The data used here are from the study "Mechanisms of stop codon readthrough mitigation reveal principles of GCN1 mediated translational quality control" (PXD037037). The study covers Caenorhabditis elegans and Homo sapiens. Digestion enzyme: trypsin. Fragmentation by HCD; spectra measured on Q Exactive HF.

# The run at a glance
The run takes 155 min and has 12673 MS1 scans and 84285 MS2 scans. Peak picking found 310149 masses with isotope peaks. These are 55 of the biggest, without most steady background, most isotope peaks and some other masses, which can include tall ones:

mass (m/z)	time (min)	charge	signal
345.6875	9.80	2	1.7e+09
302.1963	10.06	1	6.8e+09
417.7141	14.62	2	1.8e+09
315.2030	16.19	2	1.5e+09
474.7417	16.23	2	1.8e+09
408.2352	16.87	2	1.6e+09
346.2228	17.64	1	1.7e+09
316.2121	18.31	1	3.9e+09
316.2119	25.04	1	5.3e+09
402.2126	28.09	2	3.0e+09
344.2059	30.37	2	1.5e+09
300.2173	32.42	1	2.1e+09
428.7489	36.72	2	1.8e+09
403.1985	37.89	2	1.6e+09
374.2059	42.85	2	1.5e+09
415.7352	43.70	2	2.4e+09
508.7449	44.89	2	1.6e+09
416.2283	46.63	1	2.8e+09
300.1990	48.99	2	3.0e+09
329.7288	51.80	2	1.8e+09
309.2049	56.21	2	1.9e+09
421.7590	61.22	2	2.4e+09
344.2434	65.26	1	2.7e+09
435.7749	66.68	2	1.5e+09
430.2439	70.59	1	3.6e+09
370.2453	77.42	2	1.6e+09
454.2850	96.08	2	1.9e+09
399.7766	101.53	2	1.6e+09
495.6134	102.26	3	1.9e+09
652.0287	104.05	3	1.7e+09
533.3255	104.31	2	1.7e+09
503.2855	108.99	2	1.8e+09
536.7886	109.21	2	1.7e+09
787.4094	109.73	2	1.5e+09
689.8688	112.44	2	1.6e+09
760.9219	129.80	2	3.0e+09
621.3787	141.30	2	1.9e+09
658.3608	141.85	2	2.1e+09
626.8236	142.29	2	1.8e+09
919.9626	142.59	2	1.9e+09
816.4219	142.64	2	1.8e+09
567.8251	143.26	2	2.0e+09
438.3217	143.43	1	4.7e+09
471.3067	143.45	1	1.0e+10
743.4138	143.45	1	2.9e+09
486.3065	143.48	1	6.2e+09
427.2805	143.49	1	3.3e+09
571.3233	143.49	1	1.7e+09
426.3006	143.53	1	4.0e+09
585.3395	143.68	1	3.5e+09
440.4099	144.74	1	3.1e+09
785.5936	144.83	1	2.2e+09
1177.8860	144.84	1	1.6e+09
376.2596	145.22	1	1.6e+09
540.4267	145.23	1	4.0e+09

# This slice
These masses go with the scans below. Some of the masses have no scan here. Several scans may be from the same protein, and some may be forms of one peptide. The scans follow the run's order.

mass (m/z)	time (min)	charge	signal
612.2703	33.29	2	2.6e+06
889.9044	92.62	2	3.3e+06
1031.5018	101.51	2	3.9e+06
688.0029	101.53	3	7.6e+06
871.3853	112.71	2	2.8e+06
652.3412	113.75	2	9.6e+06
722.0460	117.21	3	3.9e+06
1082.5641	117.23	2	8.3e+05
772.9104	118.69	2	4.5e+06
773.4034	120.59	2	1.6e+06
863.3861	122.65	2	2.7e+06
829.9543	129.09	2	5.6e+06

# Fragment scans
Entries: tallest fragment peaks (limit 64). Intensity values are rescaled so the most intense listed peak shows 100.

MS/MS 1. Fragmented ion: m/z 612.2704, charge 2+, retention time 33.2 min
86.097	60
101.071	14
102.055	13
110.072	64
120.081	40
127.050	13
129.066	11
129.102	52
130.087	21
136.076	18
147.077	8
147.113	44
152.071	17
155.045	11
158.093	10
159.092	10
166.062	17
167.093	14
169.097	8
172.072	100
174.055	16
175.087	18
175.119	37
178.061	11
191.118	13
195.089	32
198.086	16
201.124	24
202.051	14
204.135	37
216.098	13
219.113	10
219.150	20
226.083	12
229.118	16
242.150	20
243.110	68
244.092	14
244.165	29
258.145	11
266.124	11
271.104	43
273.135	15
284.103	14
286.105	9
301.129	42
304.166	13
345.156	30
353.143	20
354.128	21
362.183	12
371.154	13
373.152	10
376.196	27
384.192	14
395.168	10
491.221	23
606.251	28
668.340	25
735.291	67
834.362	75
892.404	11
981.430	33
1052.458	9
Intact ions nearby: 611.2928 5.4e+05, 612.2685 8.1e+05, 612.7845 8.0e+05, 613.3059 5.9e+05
Annotated peaks: [(172.072, "b_2"), (834.362, "y_7"), (243.110, "b_3"), (735.291, "y_6"), (120.081, "imm(F)"), (175.119, "y_1"), (981.430, "y_8"), (606.251, "y_5"), (376.196, "y_3"), (491.221, "y_4"), (102.055, "imm(E)"), (226.083, "b_3-NH3"), (155.045, "b_2-NH3"), (158.093, "y_1-NH3"), (373.152, "b_4-NH3"), (1052.458, "y_9")]
Potential peptides:
- GNAFVEDDNSR | 99%

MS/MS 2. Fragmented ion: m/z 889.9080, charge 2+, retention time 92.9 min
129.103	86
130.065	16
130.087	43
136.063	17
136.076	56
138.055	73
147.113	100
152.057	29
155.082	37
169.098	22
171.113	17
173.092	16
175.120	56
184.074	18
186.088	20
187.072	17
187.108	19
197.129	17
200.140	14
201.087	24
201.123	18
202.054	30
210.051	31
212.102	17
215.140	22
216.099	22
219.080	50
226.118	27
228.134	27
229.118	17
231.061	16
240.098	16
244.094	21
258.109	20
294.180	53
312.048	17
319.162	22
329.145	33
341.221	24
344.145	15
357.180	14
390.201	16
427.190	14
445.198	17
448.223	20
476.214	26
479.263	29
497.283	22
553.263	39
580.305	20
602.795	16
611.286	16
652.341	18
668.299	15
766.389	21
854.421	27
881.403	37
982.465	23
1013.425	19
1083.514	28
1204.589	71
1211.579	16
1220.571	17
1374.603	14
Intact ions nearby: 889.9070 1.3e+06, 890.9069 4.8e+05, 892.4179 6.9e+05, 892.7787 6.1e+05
Annotated peaks: [(147.113, "y_1"), (129.103, "y_1-H2O"), (294.180, "y_2"), (130.087, "y_1-NH3"), (479.263, "y_4"), (1083.514, "y_9"), (982.465, "y_8"), (766.389, "y_6"), (580.305, "y_5"), (1013.425, "b_9"), (1220.571, "y_10"), (445.198, "b_4"), (231.061, "b_2"), (344.145, "b_3")]
Potential peptides:
- DDITNHTTDWTGQFK | 99%

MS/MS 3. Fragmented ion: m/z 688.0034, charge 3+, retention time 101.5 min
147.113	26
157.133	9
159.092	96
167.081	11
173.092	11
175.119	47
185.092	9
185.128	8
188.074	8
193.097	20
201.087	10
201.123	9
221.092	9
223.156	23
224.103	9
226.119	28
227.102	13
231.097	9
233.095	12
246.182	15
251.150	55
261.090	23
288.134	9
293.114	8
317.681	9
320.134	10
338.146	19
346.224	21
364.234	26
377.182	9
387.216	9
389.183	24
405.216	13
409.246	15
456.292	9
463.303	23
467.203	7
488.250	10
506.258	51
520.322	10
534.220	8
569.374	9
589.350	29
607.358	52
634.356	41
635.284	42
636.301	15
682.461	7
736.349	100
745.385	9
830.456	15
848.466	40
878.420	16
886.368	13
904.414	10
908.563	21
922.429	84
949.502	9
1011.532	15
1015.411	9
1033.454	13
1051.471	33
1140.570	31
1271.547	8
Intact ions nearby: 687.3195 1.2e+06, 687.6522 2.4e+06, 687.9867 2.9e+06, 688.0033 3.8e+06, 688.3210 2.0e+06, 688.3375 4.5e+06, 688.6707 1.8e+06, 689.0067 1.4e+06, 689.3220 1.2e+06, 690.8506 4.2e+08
Annotated peaks: [(736.349, "y_6"), (159.092, "imm(W)"), (922.429, "y_7"), (251.150, "b_2"), (607.358, "b_6"), (506.258, "y_4"), (175.119, "y_1"), (848.466, "b_9"), (1051.471, "y_8"), (1140.570, "b_11"), (589.350, "b_6-H2O"), (364.234, "b_3"), (463.303, "b_4"), (223.156, "a_2"), (346.224, "b_3-H2O"), (193.097, "int GY-CO"), (830.456, "b_9-H2O"), (1011.532, "b_10"), (1033.454, "y_8-H2O"), (405.216, "y_3"), (167.081, "int SP-H2O"), (520.322, "b_5"), (904.414, "y_7-H2O"), (488.250, "y_4-H2O"), (387.216, "b_8-H2O^2"), (221.092, "int GY"), (185.092, "int SP"), (288.134, "int WT"), (231.097, "int TE"), (293.114, "int YE"), (1271.547, "y_10"), (534.220, "int PSGYE")]
Potential peptides:
- HLLVGSPSGYEWTETTER | 99%

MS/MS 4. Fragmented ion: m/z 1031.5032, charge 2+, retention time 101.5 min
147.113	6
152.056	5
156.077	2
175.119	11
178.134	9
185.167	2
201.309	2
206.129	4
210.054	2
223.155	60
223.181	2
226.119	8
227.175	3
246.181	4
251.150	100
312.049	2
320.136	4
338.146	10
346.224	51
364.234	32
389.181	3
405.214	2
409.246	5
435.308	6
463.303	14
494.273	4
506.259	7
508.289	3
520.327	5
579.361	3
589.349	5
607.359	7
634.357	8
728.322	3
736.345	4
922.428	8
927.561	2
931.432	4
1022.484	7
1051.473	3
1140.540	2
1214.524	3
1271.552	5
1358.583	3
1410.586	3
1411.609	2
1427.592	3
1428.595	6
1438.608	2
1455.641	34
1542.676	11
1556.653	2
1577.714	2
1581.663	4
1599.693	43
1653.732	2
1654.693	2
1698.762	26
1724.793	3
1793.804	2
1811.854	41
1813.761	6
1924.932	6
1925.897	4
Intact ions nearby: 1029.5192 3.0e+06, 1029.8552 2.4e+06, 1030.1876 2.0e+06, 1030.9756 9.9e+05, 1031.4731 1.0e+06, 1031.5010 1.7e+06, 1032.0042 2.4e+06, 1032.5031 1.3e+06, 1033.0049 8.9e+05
Same neutral mass as scan 3, in a different charge state and at about the same time. Shared peaks include scan 3's b_6, y_1, y_3, y_4, y_6, y_7, y_8 and y_10.
Annotated peaks: [(251.150, "b_2"), (223.155, "a_2"), (346.224, "b_3-H2O"), (1599.693, "y_14"), (1811.854, "y_16"), (1455.641, "y_12"), (364.234, "b_3"), (1698.762, "y_15"), (463.303, "b_4"), (175.119, "y_1"), (1542.676, "y_13"), (922.428, "y_7"), (607.359, "b_6"), (506.259, "y_4"), (1022.484, "prec-H2O^2"), (435.308, "a_4"), (1924.932, "y_17"), (520.327, "b_5"), (1271.552, "y_10"), (589.349, "b_6-H2O"), (736.345, "y_6"), (1581.663, "y_14-H2O"), (728.322, "y_12^2"), (227.175, "int LL"), (1358.583, "y_11"), (1051.473, "y_8"), (579.361, "a_6"), (1214.524, "y_9"), (1438.608, "y_12-NH3"), (405.214, "y_3")]
Potential peptides:
- HLLVGSPSGYEWTETTER | 99%

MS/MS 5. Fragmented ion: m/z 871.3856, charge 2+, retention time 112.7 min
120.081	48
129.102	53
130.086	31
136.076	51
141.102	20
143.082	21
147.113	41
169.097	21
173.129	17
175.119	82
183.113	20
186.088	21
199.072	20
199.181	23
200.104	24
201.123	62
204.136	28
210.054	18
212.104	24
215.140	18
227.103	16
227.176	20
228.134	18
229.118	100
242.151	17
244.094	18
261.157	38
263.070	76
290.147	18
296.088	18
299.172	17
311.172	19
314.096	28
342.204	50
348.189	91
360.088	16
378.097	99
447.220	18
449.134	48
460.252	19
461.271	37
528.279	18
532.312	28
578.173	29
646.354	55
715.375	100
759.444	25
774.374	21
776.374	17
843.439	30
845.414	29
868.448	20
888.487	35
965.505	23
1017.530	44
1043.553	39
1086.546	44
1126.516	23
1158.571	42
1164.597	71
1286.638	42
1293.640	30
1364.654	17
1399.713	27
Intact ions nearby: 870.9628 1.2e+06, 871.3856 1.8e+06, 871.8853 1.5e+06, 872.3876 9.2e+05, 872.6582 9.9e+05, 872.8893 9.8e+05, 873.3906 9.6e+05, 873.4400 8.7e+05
Annotated peaks: [(378.097, "b_3"), (348.189, "y_4"), (263.070, "b_2"), (1164.597, "y_11"), (646.354, "y_7"), (129.102, "y_1-H2O"), (120.081, "imm(F)"), (449.134, "b_4"), (1017.530, "y_10"), (147.113, "y_1"), (261.157, "y_3"), (461.271, "y_5"), (888.487, "y_9"), (130.086, "y_1-NH3"), (1293.640, "y_12"), (578.173, "b_5"), (204.136, "y_2"), (532.312, "y_6"), (759.444, "y_8"), (199.072, "b_2-CH4SO"), (299.172, "int INA"), (1364.654, "y_13"), (360.088, "b_3-H2O")]
Potential peptides:
- M(+15.99)DDAEFEEINALSGGK | 99%
Another precursor seems to contribute: EVILQDSLQPQSLDR, charge 2, m/z 870.96; its peaks: y_1 175.119, b_2 229.118, y_2 290.147, b_3 342.204, y_6 715.375, y_7 843.439, y_9 1043.553, y_10 1158.571, y_11 1286.638

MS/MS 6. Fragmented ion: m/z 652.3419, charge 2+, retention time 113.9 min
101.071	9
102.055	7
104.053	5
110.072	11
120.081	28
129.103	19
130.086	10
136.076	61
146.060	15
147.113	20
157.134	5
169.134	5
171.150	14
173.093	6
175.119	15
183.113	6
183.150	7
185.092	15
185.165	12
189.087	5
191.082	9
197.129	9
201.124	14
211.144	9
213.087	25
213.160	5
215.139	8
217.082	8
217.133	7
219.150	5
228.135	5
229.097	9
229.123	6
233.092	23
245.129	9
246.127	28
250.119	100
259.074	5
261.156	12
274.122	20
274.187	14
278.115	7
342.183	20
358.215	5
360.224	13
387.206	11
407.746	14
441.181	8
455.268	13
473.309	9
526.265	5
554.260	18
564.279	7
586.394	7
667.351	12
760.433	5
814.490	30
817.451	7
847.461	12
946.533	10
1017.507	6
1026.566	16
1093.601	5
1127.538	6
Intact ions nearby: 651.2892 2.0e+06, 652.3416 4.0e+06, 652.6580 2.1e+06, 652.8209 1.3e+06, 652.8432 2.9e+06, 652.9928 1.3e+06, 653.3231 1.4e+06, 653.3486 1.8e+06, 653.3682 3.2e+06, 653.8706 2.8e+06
Annotated peaks: [(250.119, "a_2"), (136.076, "imm(Y)"), (814.490, "y_7"), (147.113, "y_1"), (342.183, "int PML"), (129.103, "y_1-H2O"), (554.260, "int PDPML"), (1026.566, "y_9"), (407.746, "y_7^2"), (360.224, "y_3"), (455.268, "int PMLI"), (667.351, "int PDPMLI"), (261.156, "y_2"), (130.086, "y_1-NH3"), (473.309, "y_4"), (441.181, "int PDPM"), (278.115, "b_2"), (586.394, "y_5"), (104.053, "imm(M)"), (358.215, "int MLI")]
Potential peptides:
- NYPDPMLIVNK | 99%

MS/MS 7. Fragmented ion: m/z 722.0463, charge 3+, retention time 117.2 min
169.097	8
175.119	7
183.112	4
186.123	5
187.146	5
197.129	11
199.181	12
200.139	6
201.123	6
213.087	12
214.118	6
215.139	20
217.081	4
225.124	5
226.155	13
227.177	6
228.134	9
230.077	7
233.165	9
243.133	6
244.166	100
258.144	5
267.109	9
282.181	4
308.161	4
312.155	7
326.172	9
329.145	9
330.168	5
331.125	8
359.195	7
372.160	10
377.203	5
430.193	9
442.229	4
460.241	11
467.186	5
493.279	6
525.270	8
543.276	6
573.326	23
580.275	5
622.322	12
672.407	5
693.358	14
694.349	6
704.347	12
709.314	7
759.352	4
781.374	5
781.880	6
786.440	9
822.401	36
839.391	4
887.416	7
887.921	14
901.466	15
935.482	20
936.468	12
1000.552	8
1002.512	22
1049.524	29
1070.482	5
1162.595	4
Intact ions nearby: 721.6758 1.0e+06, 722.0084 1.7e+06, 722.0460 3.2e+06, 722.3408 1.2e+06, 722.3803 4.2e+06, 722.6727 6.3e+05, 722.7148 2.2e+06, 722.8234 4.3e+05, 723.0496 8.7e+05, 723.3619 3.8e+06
Annotated peaks: [(244.166, "y_2"), (822.401, "b_7"), (1049.524, "b_9"), (573.326, "y_5"), (1002.512, "y_9"), (215.139, "int LT"), (935.482, "b_8"), (901.466, "y_8"), (693.358, "b_6"), (226.155, "y_2-H2O"), (622.322, "b_5"), (199.181, "a_2"), (213.087, "int DP"), (460.241, "y_4"), (197.129, "int LT-H2O"), (267.109, "int EH"), (430.193, "int TDNV"), (329.145, "int DNV"), (228.134, "int LN"), (786.440, "y_7"), (331.125, "int TDN"), (525.270, "b_9^2"), (359.195, "y_3"), (230.077, "int DN"), (312.155, "int LTD-H2O"), (243.133, "int LE"), (227.177, "b_2"), (493.279, "b_4"), (200.139, "int LN-CO"), (214.118, "int NV"), (187.146, "int LT-CO"), (225.124, "int LE-H2O"), (330.168, "int LTD"), (186.123, "int NV-CO"), (467.186, "int EHEA"), (217.081, "int TD"), (442.229, "y_4-H2O")]
Potential peptides:
- ILEHEAELNLTDNVITDPK | 99%

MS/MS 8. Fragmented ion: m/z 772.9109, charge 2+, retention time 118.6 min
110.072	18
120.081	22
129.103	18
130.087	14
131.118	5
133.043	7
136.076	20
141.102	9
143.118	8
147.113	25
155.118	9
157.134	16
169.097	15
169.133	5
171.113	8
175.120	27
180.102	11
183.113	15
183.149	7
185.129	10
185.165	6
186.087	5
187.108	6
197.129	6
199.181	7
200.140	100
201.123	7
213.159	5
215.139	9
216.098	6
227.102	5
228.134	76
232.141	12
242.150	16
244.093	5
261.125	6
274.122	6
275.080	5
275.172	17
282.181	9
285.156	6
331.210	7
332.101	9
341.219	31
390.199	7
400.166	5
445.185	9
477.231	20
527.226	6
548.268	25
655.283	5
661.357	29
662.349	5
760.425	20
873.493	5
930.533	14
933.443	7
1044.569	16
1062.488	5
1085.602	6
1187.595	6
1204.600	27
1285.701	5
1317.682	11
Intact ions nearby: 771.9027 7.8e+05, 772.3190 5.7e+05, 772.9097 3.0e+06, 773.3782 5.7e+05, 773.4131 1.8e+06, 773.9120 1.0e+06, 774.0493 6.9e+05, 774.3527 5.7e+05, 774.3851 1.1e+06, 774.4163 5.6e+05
Annotated peaks: [(200.140, "a_2"), (228.134, "b_2"), (341.219, "b_3"), (661.357, "y_7"), (1204.600, "y_12"), (147.113, "y_1"), (548.268, "y_6"), (760.425, "y_8"), (477.231, "y_5"), (129.103, "y_1-H2O"), (275.172, "y_3"), (1044.569, "y_11"), (157.134, "int LA-CO"), (130.087, "y_1-NH3"), (930.533, "y_10"), (1317.682, "y_13"), (185.129, "int LA"), (332.101, "int C(+57.02)NG"), (445.185, "int IC(+57.02)NG"), (143.118, "int GL-CO"), (171.113, "int GL"), (390.199, "y_4"), (201.123, "y_2-NH3"), (133.043, "imm(C(cam))"), (185.165, "int LV-CO"), (274.122, "int IC(+57.02)"), (285.156, "int NGL"), (275.080, "int C(+57.02)N"), (213.159, "int LV"), (655.283, "b_6-NH3"), (244.093, "int DGA")]
Potential peptides:
- NLIC(+57.02)NGLVLASDGAK | 99%

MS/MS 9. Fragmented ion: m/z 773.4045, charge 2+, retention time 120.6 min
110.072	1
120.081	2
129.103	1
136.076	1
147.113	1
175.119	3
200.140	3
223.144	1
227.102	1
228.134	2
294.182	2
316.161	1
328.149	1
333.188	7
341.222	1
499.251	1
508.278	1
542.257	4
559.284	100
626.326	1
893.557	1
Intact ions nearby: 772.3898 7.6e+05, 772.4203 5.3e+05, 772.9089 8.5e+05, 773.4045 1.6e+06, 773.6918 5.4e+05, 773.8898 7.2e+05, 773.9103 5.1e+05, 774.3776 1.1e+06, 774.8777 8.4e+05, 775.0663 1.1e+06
Annotated peaks: [(200.140, "a_2"), (228.134, "b_2"), (147.113, "y_1"), (129.103, "y_1-H2O"), (341.222, "b_3")]
Potential peptides:
- NLIC(+57.02)N(+0.98)GLVLASDGAK | 25%

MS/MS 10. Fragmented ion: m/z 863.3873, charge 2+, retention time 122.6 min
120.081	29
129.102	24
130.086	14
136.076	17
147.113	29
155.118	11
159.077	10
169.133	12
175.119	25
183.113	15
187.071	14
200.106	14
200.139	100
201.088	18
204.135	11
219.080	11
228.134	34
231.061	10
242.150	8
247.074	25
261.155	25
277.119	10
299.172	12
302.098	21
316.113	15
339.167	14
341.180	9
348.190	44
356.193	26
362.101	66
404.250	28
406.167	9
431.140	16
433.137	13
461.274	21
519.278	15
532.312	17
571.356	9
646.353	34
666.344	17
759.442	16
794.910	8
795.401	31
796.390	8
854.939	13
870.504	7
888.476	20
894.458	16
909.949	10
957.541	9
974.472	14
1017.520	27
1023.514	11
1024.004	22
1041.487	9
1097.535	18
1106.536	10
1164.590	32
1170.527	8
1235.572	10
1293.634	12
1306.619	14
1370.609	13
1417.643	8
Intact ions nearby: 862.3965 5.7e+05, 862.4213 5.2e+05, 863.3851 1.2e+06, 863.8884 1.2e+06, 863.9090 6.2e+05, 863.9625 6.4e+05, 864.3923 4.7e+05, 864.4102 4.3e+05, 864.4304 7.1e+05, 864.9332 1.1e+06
Against scan 5, this peptide measures about 16.00 Da lighter. The peaks in common include that scan's y_5, y_6, y_7, y_8, y_9, y_10, y_11 and y_12. Moved by the same mass: that scan's b_2 to 247.074, b_3 to 362.101, b_4 to 433.137.
Annotated peaks: [(362.101, "b_3"), (348.190, "y_4"), (646.353, "y_7"), (1164.590, "y_11"), (147.113, "y_1"), (120.081, "imm(F)"), (1017.520, "y_10"), (247.074, "b_2"), (261.155, "y_3"), (129.102, "y_1-H2O"), (302.098, "int DDA"), (461.274, "y_5"), (888.476, "y_9"), (532.312, "y_6"), (759.442, "y_8"), (431.140, "int DDAE"), (316.113, "int DAE"), (130.086, "y_1-NH3"), (433.137, "b_4"), (1293.634, "y_12"), (299.172, "int INA"), (204.135, "y_2"), (219.080, "a_2")]
Potential peptides:
- MDDAEFEEINALSGGK | 99%
Another precursor seems to contribute: NIQAEEM(+15.99)VEFDSGIK, charge 2, m/z 863.41; its peaks: b_2 228.134, b_3 356.193, y_4 404.250, y_5 519.278, y_6 666.344, y_8 894.458, y_9 1041.487, y_12 1370.609

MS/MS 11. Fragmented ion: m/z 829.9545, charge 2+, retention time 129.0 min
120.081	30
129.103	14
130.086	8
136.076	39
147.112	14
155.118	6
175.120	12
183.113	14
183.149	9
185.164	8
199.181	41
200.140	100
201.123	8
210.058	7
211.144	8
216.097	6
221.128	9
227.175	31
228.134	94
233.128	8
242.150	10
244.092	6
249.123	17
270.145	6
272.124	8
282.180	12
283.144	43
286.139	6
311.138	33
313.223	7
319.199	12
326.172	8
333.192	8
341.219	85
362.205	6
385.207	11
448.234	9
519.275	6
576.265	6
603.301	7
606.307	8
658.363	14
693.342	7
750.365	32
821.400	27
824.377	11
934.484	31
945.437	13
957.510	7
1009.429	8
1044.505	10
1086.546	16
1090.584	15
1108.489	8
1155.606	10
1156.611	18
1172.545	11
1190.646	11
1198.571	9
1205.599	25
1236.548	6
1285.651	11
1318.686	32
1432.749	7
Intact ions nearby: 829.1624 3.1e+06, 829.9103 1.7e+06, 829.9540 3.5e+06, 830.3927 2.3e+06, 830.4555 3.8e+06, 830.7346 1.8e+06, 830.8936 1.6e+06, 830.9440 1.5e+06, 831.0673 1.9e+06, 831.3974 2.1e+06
Annotated peaks: [(200.140, "a_2"), (228.134, "b_2"), (341.219, "b_3"), (199.181, "int LI-CO"), (750.365, "y_8"), (1318.686, "y_14"), (934.484, "y_10"), (227.175, "int LI"), (821.400, "y_9"), (1205.599, "y_13"), (1090.584, "y_12"), (129.103, "y_1-H2O"), (147.112, "y_1"), (319.199, "y_3"), (385.207, "int IDGV"), (242.150, "int LAG"), (448.234, "y_4"), (272.124, "int DGV"), (606.307, "y_6"), (130.086, "y_1-NH3"), (693.342, "y_7"), (313.223, "a_3"), (603.301, "y_13^2"), (519.275, "y_5"), (216.097, "int AGS"), (286.139, "int IDG")]
Potential peptides:
- NLIIDGVLAGSSAEATK | 99%

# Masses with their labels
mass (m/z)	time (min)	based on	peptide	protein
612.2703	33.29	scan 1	GNAFVEDDNSR	ATP synthase subunit s-like protein (Q9N3G1)
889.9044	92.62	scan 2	DDITNHTTDWTGQFK	dhgd-1
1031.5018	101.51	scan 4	HLLVGSPSGYEWTETTER	ATP synthase subunit s-like protein (Q9N3G1)
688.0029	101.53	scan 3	HLLVGSPSGYEWTETTER	ATP synthase subunit s-like protein (Q9N3G1)
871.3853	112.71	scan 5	M(+15.99)DDAEFEEINALSGGK	ATP synthase subunit s-like protein (Q9N3G1)
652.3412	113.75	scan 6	NYPDPMLIVNK	iars-1
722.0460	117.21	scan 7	ILEHEAELNLTDNVITDPK	ATP synthase subunit s-like protein (Q9N3G1)
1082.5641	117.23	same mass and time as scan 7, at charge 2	ILEHEAELNLTDNVITDPK	ATP synthase subunit s-like protein (Q9N3G1)
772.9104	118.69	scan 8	NLIC(+57.02)NGLVLASDGAK	iars-1
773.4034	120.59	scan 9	NLIC(+57.02)N(+0.98)GLVLASDGAK (only a guess)	iars-1, if the peptide is right
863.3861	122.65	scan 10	MDDAEFEEINALSGGK	ATP synthase subunit s-like protein (Q9N3G1)
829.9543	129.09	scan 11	NLIIDGVLAGSSAEATK	dhgd-1

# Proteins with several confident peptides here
- Scans 1, 3, 4, 5, 7 and 10: 4 peptides of ATP synthase subunit s-like protein (CELE_Y53G8AR.8, Q9N3G1). These scans cover residues 312-322, 356-371 and 374-410 of its 455 residues.
- Scans 2 and 11: 2 peptides of D-2-hydroxyglutarate dehydrogenase, mitochondrial (dhgd-1, G5EE46). These scans cover residues 50-64 and 335-351 of its 487 residues.
- Scans 6 and 8: 2 peptides of Isoleucine--tRNA ligase, cytoplasmic (iars-1, Q21926). These scans cover residues 587-601 and 608-618 of its 1141 residues. Scan 9 may belong here too.